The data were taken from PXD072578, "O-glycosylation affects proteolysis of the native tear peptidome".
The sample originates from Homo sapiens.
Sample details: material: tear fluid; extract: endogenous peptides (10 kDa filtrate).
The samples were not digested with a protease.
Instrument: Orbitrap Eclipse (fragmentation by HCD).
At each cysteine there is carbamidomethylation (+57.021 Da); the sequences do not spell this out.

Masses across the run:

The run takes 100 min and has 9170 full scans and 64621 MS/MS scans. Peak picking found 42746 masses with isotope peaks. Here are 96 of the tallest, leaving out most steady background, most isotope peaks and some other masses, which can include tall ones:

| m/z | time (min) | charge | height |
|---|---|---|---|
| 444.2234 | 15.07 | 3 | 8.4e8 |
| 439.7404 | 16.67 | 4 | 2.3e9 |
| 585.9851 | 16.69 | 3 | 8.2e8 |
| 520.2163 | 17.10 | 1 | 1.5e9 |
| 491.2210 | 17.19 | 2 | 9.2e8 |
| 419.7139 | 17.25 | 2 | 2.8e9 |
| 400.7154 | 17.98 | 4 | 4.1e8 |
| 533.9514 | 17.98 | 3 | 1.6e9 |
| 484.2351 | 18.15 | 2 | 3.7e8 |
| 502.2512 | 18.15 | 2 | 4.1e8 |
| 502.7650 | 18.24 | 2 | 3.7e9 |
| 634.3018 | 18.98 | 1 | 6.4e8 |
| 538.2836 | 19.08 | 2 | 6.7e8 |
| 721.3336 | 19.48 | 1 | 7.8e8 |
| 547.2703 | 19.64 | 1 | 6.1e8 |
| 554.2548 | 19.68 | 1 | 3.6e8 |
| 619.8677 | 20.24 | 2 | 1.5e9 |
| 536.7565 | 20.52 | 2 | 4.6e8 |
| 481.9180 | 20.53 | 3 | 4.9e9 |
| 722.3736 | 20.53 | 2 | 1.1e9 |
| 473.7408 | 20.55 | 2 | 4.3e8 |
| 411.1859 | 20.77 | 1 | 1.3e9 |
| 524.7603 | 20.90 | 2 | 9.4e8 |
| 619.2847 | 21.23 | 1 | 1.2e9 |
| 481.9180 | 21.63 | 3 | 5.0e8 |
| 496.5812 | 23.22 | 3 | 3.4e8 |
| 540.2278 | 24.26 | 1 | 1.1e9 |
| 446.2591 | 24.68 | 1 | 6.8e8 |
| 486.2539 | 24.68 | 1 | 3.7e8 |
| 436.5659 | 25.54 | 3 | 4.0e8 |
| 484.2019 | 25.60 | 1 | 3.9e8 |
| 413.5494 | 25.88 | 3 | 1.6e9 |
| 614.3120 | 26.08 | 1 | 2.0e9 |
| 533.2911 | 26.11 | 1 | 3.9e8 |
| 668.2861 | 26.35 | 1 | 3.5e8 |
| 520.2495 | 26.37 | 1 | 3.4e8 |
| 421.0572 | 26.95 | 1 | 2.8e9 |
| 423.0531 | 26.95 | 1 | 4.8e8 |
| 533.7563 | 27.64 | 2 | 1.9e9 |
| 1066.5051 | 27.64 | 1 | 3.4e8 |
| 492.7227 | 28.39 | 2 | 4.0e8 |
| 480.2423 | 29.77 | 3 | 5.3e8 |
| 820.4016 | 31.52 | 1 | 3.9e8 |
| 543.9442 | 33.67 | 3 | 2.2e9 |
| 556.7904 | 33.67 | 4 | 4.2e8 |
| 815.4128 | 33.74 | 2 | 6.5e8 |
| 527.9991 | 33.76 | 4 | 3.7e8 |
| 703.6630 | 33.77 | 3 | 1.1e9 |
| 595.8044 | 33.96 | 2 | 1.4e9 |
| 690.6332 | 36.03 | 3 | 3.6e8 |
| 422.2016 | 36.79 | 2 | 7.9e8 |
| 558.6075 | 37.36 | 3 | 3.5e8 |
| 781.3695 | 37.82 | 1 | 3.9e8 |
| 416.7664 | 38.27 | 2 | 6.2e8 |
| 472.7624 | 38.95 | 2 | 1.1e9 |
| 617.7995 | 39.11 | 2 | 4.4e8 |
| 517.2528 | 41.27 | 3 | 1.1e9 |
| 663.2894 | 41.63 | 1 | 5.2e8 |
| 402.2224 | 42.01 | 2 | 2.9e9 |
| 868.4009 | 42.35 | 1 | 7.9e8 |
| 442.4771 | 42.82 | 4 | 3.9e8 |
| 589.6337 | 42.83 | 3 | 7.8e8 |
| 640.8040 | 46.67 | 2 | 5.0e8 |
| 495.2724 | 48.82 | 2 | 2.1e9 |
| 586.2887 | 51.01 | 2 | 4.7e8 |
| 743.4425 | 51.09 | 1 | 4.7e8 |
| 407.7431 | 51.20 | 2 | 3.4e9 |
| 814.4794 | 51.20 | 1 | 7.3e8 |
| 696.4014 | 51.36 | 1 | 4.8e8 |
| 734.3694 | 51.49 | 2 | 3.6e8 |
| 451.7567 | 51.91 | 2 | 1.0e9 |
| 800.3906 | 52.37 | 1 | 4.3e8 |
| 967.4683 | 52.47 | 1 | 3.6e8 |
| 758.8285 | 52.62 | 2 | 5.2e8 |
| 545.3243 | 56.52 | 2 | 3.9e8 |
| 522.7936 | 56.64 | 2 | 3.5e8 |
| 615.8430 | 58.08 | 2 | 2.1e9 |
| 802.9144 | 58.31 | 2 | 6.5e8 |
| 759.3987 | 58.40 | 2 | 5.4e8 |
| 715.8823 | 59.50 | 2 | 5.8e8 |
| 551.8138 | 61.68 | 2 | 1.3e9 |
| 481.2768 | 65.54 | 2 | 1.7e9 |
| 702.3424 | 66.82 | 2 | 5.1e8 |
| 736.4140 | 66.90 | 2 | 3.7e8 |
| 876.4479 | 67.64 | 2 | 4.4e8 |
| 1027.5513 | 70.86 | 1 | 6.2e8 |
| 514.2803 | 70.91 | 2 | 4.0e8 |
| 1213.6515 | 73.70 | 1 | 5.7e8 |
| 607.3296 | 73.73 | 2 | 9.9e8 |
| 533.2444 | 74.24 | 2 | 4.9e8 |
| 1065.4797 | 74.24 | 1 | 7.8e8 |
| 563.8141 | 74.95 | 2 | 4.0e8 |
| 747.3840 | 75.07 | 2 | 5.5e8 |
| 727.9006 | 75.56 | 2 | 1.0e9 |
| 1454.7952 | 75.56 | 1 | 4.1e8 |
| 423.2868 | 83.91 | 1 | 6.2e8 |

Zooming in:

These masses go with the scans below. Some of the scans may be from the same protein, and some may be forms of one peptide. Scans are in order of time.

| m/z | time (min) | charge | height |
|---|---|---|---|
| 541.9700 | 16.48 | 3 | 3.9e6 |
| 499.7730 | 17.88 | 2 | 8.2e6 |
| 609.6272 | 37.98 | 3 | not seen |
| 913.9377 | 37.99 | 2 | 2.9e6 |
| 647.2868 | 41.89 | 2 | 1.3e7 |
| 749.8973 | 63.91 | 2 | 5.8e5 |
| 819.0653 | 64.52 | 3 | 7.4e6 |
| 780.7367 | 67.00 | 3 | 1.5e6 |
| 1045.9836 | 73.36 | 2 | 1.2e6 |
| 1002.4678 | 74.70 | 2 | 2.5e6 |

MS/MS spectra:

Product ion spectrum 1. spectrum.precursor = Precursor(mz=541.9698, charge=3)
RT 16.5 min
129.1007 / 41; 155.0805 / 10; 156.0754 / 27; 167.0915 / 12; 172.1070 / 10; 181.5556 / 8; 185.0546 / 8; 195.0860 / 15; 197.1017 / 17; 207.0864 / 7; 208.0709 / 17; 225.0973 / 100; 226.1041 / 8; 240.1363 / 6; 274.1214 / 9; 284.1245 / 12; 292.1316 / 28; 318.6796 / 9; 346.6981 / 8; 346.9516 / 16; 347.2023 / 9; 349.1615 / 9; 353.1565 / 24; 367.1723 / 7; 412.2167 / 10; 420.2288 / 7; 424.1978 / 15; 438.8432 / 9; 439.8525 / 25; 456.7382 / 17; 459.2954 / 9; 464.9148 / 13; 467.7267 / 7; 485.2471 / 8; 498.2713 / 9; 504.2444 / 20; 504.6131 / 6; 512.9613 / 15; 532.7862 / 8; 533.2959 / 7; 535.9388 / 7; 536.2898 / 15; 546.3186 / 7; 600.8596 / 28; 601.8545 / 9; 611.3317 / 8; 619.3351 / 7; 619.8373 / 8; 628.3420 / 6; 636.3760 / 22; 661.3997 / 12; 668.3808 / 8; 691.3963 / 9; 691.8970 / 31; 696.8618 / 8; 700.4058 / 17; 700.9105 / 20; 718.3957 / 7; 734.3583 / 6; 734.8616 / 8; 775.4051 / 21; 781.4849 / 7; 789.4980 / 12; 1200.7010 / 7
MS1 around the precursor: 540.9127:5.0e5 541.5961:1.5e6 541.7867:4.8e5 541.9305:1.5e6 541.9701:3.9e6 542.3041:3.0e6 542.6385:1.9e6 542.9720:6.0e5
Rank 1: SHQAPGEKKKLKCL [99%]
Protein: Zinc-alpha-2-glycoprotein (AZGP1, P25311)
Fragment matches:
225.0973 → b2
691.8970 → y12-NH3^2
600.8596 → y10^2
292.1316 → y2
353.1565 → b3
636.3760 → y11^2
700.9105 → y12^2 13C
197.1017 → a2
700.4058 → y12^2
512.9613 → y13^3
424.1978 → b4
536.2898 → p-NH3^3
284.1245 → int PGE
661.3997 → y5
789.4980 → y6
412.2167 → int PGEK
155.0805 → int PG
274.1214 → y2-H2O
691.3963 → y12-H2O^2
459.2954 → y7^2
207.0864 → b2-H2O
420.2288 → y3
1200.7010 → y10

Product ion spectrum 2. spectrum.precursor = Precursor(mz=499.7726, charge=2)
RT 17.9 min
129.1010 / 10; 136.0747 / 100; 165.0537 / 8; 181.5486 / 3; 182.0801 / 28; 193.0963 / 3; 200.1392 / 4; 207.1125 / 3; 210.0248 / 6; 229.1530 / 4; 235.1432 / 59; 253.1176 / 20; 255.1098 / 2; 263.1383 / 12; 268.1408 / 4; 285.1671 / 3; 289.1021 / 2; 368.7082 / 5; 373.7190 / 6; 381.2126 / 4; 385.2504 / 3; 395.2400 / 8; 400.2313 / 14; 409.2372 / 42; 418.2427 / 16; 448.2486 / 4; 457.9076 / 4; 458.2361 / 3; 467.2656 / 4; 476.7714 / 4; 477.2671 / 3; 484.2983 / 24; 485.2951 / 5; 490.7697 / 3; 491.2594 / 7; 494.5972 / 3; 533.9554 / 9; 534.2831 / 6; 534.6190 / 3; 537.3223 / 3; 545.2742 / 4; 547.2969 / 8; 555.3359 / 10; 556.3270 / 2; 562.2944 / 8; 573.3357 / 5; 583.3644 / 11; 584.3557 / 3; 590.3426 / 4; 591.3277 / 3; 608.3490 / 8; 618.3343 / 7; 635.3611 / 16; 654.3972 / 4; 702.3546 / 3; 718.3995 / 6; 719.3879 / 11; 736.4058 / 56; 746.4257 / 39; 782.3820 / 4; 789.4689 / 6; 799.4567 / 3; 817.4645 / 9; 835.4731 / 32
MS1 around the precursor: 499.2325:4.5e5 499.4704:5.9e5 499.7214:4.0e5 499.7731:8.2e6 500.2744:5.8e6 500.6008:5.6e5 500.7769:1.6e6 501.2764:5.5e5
Rank 1: YVQRAKAY [99%]
Protein: Zinc-alpha-2-glycoprotein (AZGP1, P25311)
Fragment matches:
136.0747 → Imm-Y
235.1432 → a2
736.4058 → y6
409.2372 → b7^2
746.4257 → b6
835.4731 → y7
182.0801 → y1
484.2983 → int QRAK
253.1176 → y2
418.2427 → y7^2
400.2313 → b7-H2O^2
263.1383 → b2
719.3879 → y6-NH3
817.4645 → b7
547.2969 → b4
608.3490 → y5
491.2594 → p-NH3^2
618.3343 → b5
373.7190 → b6^2
789.4689 → a7
368.7082 → y6^2
200.1392 → int AK
590.3426 → a5
381.2126 → y3
591.3277 → y5-NH3
490.7697 → p-H2O^2
285.1671 → int QR
799.4567 → b7-H2O

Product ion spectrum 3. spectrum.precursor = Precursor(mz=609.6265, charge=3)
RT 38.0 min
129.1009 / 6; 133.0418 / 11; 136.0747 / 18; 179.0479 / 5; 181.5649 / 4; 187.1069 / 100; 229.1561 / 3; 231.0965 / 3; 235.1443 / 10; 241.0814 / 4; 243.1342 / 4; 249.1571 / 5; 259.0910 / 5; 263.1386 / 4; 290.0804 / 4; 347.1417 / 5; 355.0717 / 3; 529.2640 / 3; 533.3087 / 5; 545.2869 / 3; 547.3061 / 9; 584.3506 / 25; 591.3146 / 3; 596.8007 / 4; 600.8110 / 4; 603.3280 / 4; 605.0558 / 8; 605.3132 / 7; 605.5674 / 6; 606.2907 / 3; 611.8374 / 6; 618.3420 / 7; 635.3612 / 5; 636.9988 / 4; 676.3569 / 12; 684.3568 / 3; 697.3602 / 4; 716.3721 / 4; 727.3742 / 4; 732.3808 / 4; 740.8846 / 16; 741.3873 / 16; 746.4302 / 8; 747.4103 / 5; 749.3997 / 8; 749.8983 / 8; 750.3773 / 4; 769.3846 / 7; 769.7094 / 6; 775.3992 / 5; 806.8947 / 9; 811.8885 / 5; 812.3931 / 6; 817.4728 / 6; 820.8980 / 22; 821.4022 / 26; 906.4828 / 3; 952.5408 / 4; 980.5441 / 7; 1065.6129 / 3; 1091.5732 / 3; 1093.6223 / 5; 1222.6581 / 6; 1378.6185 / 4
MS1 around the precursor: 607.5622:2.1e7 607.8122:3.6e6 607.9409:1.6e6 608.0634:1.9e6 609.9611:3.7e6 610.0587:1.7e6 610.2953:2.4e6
Against scan 2, the neutral mass is about 828.33 Da heavier. The peaks in common include scan 2's b2, b4, b5, b6 and b7.
Rank 1: YVQRAKAYLEEECPA [99%]
Protein: Zinc-alpha-2-glycoprotein (AZGP1, P25311)
Fragment matches:
187.1069 → y2
821.4022 → b13^2 13C
820.8980 → b13^2
136.0747 → Imm-Y
741.3873 → b12^2 13C
740.8846 → b12^2
676.3569 → b11^2
235.1443 → a2
547.3061 → b4
746.4302 → b6
618.3420 → b5
980.5441 → b8
812.3931 → b13-NH3^2
1222.6581 → b10
611.8374 → b10^2
817.4728 → b7
1093.6223 → b9
347.1417 → y3
811.8885 → b13-H2O^2
243.1342 → int LE
732.3808 → b12-NH3^2
952.5408 → a8
290.0804 → int EC
263.1386 → b2
603.3280 → b10-NH3^2

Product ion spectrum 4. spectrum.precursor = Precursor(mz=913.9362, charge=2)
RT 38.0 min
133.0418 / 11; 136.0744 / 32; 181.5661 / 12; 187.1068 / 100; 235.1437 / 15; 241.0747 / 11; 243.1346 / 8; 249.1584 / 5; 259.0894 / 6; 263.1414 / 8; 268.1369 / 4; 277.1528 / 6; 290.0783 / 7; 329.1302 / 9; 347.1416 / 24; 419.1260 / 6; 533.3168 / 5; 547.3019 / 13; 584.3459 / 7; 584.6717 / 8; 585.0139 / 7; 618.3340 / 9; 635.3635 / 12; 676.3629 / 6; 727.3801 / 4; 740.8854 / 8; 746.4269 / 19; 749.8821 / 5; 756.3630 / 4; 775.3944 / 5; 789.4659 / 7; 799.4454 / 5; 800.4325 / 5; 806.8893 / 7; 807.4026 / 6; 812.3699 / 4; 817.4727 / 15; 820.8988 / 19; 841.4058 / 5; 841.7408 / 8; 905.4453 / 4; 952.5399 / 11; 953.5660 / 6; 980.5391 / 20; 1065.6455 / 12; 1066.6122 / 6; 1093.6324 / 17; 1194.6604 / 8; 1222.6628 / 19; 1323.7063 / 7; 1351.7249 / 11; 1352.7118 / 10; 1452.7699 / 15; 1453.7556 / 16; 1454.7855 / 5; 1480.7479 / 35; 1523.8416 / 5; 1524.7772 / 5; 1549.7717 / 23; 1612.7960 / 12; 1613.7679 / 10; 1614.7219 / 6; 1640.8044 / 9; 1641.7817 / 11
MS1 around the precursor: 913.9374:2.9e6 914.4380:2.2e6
The same neutral mass as scan 3, in a different charge state and at about the same time. The peaks in common include that scan's b8, b9, b10, b11^2, b12^2, b13^2, y2 and y3.
Rank 1: YVQRAKAYLEEECPA [99%]
Protein: Zinc-alpha-2-glycoprotein (AZGP1, P25311)
Fragment matches:
187.1068 → y2
1480.7479 → b12
136.0744 → Imm-Y
347.1416 → y3
980.5391 → b8
746.4269 → b6
1222.6628 → b10
820.8988 → b13^2
1093.6324 → b9
1452.7699 → a12
235.1437 → a2
817.4727 → b7
547.3019 → b4
1612.7960 → a13
1351.7249 → b11
952.5399 → a8
1640.8044 → b13
618.3340 → b5
329.1302 → y3-H2O
243.1346 → int LE
740.8854 → b12^2
263.1414 → b2
676.3629 → b11^2
419.1260 → int EEC
799.4454 → b7-H2O
800.4325 → b7-NH3
905.4453 → p-NH3^2
812.3699 → b13-NH3^2

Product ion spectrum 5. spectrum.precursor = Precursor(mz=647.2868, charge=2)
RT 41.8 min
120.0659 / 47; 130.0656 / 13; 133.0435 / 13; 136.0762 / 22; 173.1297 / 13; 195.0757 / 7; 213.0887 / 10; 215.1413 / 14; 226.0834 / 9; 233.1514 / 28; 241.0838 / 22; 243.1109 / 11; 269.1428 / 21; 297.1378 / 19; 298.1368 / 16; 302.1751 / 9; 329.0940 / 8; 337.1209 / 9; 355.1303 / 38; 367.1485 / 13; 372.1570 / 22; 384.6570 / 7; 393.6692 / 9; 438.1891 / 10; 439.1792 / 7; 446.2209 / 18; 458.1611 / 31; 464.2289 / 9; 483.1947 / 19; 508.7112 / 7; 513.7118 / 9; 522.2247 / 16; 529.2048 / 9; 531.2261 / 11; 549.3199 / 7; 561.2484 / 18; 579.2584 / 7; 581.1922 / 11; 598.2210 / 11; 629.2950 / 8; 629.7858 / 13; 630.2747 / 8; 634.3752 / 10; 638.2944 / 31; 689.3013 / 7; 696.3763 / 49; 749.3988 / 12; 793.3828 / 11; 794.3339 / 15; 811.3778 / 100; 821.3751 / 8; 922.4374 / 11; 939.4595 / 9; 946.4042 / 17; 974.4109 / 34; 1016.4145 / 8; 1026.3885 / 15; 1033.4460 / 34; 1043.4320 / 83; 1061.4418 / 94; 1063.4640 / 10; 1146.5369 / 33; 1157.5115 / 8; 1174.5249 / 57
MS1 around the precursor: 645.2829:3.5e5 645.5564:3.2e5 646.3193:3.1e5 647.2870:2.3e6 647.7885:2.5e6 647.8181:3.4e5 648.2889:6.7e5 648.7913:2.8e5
Rank 1: [Gln->pyro-Glu]-QENQDGRYSLT [98%]
Protein: Zinc-alpha-2-glycoprotein (AZGP1, P25311)
Fragment matches:
1061.4418 → b9
1043.4320 → b9-H2O
1174.5249 → b10
696.3763 → y6
120.0659 → y1
355.1303 → b3
1033.4460 → a9
974.4109 → b8
1146.5369 → a10
638.2944 → p-H2O^2
233.1514 → y2
241.0838 → b2
136.0762 → Imm-Y
372.1570 → int ENQ
483.1947 → b4
522.2247 → b9-H2O^2
215.1413 → y2-H2O
531.2261 → b9^2
793.3828 → y7-H2O
598.2210 → b5
243.1109 → int NQ
922.4374 → y8-NH3
581.1922 → b5-NH3
213.0887 → a2
464.2289 → int GRYS
939.4595 → y8
302.1751 → y3-H2O
337.1209 → b3-H2O
1157.5115 → b10-NH3
579.2584 → b10-NH3^2

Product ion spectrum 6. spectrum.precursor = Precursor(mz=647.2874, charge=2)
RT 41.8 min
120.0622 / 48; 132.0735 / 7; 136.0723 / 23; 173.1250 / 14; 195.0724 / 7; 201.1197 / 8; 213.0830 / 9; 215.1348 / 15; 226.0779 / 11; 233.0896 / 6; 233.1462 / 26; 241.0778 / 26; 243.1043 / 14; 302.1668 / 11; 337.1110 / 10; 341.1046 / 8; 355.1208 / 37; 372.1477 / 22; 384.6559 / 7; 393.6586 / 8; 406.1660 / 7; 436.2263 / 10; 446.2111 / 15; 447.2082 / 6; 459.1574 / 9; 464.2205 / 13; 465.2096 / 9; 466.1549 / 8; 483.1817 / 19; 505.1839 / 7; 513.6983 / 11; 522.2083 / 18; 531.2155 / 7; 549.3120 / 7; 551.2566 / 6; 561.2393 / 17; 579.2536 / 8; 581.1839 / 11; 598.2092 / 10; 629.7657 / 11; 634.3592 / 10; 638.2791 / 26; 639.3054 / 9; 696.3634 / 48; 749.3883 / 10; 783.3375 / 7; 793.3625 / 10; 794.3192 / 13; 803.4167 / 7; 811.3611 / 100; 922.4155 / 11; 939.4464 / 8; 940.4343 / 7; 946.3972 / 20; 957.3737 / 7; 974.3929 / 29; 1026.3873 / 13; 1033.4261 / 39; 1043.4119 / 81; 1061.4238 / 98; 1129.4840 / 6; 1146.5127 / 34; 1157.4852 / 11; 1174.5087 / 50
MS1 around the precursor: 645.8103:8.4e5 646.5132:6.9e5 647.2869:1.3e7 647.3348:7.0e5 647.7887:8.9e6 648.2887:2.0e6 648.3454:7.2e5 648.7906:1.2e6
Same precursor as scan 5 and at about the same time. Recurring here: that scan's b5, b8, b9, b9^2, b10, y2, y6 and y8.
Rank 1: [Gln->pyro-Glu]-QENQDGRYSLT [98%]
Protein: Zinc-alpha-2-glycoprotein (AZGP1, P25311)
Fragment matches:
1061.4238 → b9
1043.4119 → b9-H2O
1174.5087 → b10
696.3634 → y6
1033.4261 → a9
355.1208 → b3
1146.5127 → a10
974.3929 → b8
638.2791 → p-H2O^2
233.1462 → y2
241.0778 → b2
136.0723 → Imm-Y
372.1477 → int ENQ
946.3972 → a8
483.1817 → b4
522.2083 → b9-H2O^2
215.1348 → y2-H2O
464.2205 → int GRYS
581.1839 → b5-NH3
922.4155 → y8-NH3
302.1668 → y3-H2O
1157.4852 → b10-NH3
598.2092 → b5
337.1110 → b3-H2O
213.0830 → a2
466.1549 → b4-NH3
939.4464 → y8
957.3737 → b8-NH3
406.1660 → b7^2
531.2155 → b9^2

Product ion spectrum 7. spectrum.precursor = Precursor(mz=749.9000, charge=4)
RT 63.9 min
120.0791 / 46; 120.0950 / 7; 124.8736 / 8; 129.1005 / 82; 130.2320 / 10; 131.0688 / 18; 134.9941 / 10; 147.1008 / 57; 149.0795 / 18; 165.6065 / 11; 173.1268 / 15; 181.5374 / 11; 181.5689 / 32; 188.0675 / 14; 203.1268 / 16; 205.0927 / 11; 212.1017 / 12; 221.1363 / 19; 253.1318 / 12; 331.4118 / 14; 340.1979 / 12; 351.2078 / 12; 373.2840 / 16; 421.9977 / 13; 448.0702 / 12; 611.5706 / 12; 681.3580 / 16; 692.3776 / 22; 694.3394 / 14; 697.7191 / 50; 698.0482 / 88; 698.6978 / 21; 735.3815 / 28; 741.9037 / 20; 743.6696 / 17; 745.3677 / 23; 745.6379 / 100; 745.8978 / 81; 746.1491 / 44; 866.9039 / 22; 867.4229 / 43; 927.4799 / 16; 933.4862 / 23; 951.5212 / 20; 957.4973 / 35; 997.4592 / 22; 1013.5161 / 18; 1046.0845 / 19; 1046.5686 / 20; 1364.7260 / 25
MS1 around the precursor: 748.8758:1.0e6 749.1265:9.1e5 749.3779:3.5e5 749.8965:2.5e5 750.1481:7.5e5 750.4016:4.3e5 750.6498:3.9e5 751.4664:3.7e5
Rank 1: unassigned

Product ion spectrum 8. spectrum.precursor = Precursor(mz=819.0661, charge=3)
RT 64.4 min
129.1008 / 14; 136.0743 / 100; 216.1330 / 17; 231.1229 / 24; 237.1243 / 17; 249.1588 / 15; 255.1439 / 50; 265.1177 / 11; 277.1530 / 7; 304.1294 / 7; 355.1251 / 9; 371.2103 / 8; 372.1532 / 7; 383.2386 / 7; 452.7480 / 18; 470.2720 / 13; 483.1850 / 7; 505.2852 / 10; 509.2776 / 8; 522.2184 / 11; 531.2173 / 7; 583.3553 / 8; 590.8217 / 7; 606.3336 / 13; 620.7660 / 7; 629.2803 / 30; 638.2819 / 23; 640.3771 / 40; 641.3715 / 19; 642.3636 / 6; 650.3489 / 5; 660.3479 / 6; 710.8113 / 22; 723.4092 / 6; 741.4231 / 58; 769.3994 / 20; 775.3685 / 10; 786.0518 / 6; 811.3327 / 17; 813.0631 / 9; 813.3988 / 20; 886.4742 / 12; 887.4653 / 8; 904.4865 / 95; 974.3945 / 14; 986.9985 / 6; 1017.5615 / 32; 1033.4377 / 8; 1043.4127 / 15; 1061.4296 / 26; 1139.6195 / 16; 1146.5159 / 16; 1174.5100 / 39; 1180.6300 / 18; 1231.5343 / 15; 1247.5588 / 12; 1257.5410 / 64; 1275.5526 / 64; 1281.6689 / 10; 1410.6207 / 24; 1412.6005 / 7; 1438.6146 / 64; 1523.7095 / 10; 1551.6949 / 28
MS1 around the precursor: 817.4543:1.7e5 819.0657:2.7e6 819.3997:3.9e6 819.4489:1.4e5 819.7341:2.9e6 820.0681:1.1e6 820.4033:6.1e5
Compared with scan 6, this peptide measures about 1161.62 Da heavier. The peaks in common include scan 6's b3, b4, b8, b9, b9^2 and b10.
Rank 1: [Gln->pyro-Glu]-QENQDGRYSLTYIYTGLSKHV [99%]
Protein: Zinc-alpha-2-glycoprotein (AZGP1, P25311)
Fragment matches:
136.0743 → Imm-Y
904.4865 → y8
1438.6146 → b12
1275.5526 → b11
1257.5410 → b11-H2O
741.4231 → y7
255.1439 → y2
640.3771 → y6
1174.5100 → b10
1017.5615 → y9
629.2803 → b11-H2O^2
1551.6949 → b13
1061.4296 → b9
1410.6207 → a12
638.2819 → b11^2
710.8113 → b12-H2O^2
813.3988 → p-NH3^3
1180.6300 → y10
452.7480 → y8^2
216.1330 → int SK
237.1243 → int TY-CO
811.3327 → b7
1146.5159 → a10
1043.4127 → b9-H2O
249.1588 → int YI-CO
974.3945 → b8
470.2720 → y4
886.4742 → y8-H2O
1247.5588 → a11
265.1177 → int TY
522.2184 → b9-H2O^2
1523.7095 → a13
1281.6689 → y11
813.0631 → p-H2O^3
355.1251 → b3
1033.4377 → a9
887.4653 → y8-NH3
371.2103 → y7^2
583.3553 → y5
590.8217 → y10^2
383.2386 → y3
277.1530 → int YI
531.2173 → b9^2
372.1532 → int ENQ
483.1850 → b4
723.4092 → y7-H2O
986.9985 → y17^2

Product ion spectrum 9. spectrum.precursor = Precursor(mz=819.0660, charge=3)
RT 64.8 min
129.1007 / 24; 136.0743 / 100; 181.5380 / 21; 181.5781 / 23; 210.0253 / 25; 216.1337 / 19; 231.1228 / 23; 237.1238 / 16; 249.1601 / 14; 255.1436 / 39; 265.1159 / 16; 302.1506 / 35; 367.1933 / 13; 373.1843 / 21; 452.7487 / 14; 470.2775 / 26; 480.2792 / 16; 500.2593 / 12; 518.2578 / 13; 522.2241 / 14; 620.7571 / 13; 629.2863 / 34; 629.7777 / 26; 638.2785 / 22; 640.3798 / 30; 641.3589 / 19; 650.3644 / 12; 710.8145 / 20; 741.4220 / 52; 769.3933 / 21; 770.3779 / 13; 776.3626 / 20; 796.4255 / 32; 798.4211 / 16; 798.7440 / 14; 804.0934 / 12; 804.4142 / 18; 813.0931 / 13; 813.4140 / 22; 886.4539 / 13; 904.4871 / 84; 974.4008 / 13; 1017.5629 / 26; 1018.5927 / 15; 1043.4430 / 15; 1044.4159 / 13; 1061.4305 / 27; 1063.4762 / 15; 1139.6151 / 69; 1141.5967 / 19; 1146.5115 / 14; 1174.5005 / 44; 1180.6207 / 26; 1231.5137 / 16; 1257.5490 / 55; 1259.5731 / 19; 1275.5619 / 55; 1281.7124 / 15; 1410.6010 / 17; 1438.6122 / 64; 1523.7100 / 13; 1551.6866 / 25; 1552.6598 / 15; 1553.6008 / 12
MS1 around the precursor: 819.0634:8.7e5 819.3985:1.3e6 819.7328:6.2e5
Same precursor as scan 8 and at about the same time. The peaks in common include that scan's y2, y4, y6, y7, y8, y8^2, y9 and y10.
Rank 1: [Gln->pyro-Glu]-QENQDGRYSLTYIYTGLSKHV [99%]
Protein: Zinc-alpha-2-glycoprotein (AZGP1, P25311)
Fragment matches:
136.0743 → Imm-Y
904.4871 → y8
1438.6122 → b12
1275.5619 → b11
1257.5490 → b11-H2O
741.4220 → y7
1174.5005 → b10
255.1436 → y2
629.2863 → b11-H2O^2
640.3798 → y6
1061.4305 → b9
1180.6207 → y10
470.2775 → y4
1017.5629 → y9
629.7777 → b11-NH3^2
1551.6866 → b13
638.2785 → b11^2
776.3626 → b13^2
710.8145 → b12-H2O^2
216.1337 → int SK
237.1238 → int TY-CO
265.1159 → int TY
452.7487 → y8^2
1146.5115 → a10
1044.4159 → b9-NH3
974.4008 → b8
1523.7100 → a13

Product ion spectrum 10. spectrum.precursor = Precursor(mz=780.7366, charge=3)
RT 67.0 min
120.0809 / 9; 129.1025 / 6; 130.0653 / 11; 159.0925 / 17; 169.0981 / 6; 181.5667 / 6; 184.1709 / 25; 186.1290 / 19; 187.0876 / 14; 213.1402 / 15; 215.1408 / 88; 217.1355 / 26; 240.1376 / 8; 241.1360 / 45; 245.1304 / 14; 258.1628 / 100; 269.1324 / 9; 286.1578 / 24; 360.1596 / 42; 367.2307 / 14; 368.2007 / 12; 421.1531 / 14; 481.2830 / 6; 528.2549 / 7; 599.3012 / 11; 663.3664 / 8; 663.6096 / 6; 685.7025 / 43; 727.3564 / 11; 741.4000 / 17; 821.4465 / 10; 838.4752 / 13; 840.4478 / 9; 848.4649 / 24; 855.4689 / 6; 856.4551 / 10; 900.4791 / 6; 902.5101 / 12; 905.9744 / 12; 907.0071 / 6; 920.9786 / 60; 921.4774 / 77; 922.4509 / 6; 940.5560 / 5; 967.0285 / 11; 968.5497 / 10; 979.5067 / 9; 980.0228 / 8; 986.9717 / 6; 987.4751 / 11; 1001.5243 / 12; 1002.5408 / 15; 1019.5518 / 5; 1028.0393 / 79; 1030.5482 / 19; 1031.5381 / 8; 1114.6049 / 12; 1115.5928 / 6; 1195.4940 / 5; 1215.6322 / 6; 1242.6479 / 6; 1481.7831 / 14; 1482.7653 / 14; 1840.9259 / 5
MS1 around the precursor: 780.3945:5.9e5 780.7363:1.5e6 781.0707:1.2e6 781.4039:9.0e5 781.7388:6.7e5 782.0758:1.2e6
Rank 1: WVPFDPAAQITKQKWEAEPV [90%]
Protein: Zinc-alpha-2-glycoprotein (AZGP1, P25311)
Fragment matches:
258.1628 → a2
215.1408 → y2
1028.0393 → y18^2
360.1596 → int PFD
286.1578 → b2
848.4649 → y15^2
159.0925 → Imm-W
1482.7653 → b13
905.9744 → y16^2
1114.6049 → y9
120.0809 → Imm-F
979.5067 → y17^2
840.4478 → y7-H2O
240.1376 → int PAA
481.2830 → int PAAQI
1215.6322 → y10

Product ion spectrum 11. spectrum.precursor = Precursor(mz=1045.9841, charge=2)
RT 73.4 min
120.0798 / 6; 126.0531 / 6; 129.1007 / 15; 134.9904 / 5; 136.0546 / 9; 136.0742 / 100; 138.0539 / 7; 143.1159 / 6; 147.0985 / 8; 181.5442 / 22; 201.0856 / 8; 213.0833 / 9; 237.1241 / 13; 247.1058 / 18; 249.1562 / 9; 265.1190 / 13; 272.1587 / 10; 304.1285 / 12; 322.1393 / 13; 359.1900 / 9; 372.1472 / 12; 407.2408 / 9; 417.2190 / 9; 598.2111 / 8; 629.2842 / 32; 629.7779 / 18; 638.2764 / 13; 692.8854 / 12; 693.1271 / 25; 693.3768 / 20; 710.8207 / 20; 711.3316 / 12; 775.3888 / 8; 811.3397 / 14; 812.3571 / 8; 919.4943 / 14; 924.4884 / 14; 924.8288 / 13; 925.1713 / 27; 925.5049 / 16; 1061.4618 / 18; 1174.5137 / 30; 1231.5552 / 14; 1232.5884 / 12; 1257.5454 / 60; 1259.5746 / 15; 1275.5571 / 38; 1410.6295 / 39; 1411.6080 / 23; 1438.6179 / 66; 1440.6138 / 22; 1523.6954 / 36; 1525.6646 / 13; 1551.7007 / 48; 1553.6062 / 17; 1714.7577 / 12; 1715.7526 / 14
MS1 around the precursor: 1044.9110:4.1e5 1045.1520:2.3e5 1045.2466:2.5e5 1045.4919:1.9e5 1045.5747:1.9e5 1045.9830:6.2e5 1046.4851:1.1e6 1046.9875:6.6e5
Relative to scan 9, the neutral mass is about 364.22 Da lighter. Recurring here: that scan's b10, b11, b11^2, b12 and b13.
Rank 1: [Gln->pyro-Glu]-QENQDGRYSLTYIYTGLS [90%]
Protein: Zinc-alpha-2-glycoprotein (AZGP1, P25311)
Fragment matches:
136.0742 → Imm-Y
1438.6179 → b12
1257.5454 → b11-H2O
1551.7007 → b13
1410.6295 → a12
1275.5571 → b11
629.2842 → b11-H2O^2
1174.5137 → b10
710.8207 → b12-H2O^2
247.1058 → int TY-H2O
629.7779 → b11-NH3^2
1715.7526 → b14 13C
811.3397 → b7
638.2764 → b11^2
237.1241 → int TY-CO
322.1393 → int YTG
265.1190 → int TY
372.1472 → int ENQ
1714.7577 → b14
304.1285 → int YTG-H2O
272.1587 → int TGL
213.0833 → a2
359.1900 → y4-H2O
598.2111 → b5

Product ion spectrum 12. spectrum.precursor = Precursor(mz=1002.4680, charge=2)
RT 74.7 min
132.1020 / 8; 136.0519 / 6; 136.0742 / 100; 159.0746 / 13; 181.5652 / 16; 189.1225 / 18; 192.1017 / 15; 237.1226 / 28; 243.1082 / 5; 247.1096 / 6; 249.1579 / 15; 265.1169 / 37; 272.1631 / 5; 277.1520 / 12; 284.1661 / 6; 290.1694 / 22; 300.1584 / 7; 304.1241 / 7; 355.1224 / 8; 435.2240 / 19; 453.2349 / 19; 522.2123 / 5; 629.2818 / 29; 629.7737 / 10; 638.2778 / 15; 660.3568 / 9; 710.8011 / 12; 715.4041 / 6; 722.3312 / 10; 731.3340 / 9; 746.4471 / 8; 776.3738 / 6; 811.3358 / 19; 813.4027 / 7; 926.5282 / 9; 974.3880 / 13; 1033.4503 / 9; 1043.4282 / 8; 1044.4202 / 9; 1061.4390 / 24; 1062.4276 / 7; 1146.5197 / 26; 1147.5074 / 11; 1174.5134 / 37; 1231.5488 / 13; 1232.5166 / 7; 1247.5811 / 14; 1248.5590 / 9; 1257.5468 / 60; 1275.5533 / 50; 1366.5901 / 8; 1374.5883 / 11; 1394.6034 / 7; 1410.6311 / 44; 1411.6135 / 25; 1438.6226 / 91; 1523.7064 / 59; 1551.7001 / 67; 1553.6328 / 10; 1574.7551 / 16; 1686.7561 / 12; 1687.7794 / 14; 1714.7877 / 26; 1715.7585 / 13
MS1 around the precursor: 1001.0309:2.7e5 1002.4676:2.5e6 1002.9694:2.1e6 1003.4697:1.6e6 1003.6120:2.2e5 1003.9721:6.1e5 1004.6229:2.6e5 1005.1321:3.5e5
Relative to scan 11, the neutral mass is about 87.03 Da lighter. The peaks in common include that scan's b7, b10, b11, b11^2, b12, b13 and b14.
Rank 1: [Gln->pyro-Glu]-QENQDGRYSLTYIYTGL [99%]
Protein: Zinc-alpha-2-glycoprotein (AZGP1, P25311)
Fragment matches:
136.0742 → Imm-Y
1438.6226 → b12
1551.7001 → b13
1257.5468 → b11-H2O
1523.7064 → a13
1275.5533 → b11
1410.6311 → a12
1174.5134 → b10
265.1169 → int TY
629.2818 → b11-H2O^2
237.1226 → int TY-CO
1714.7877 → b14
1146.5197 → a10
1061.4390 → b9
290.1694 → y3
435.2240 → y4-H2O
811.3358 → b7
453.2349 → y4
189.1225 → y2
638.2778 → b11^2
249.1579 → int YI-CO
974.3880 → b8
159.0746 → int TG
277.1520 → int YI
710.8011 → b12-H2O^2
629.7737 → b11-NH3^2
1044.4202 → b9-NH3
1043.4282 → b9-H2O
132.1020 → y1
355.1224 → b3
247.1096 → int TY-H2O
272.1631 → y3-H2O
522.2123 → b9-H2O^2
243.1082 → int NQ

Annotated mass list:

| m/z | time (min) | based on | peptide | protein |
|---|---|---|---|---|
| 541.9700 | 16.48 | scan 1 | SHQAPGEKKKLKCL | AZGP1 |
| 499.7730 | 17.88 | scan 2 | YVQRAKAY | AZGP1 |
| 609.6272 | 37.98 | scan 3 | YVQRAKAYLEEECPA | AZGP1 |
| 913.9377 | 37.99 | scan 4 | YVQRAKAYLEEECPA | AZGP1 |
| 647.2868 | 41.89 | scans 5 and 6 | [Gln->pyro-Glu]-QENQDGRYSLT | AZGP1 |
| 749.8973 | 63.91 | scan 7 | not assigned | - |
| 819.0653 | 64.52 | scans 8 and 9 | [Gln->pyro-Glu]-QENQDGRYSLTYIYTGLSKHV | AZGP1 |
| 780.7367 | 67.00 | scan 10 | WVPFDPAAQITKQKWEAEPV | AZGP1 |
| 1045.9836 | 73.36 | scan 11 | [Gln->pyro-Glu]-QENQDGRYSLTYIYTGLS | AZGP1 |
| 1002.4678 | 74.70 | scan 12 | [Gln->pyro-Glu]-QENQDGRYSLTYIYTGL | AZGP1 |

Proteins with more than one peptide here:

- Scans 1, 2, 3, 4, 5, 6, 8, 9, 10, 11 and 12: 8 peptides of Zinc-alpha-2-glycoprotein (AZGP1, P25311). These scans cover residues 21-41, 154-188 and 213-226 of its 298 residues.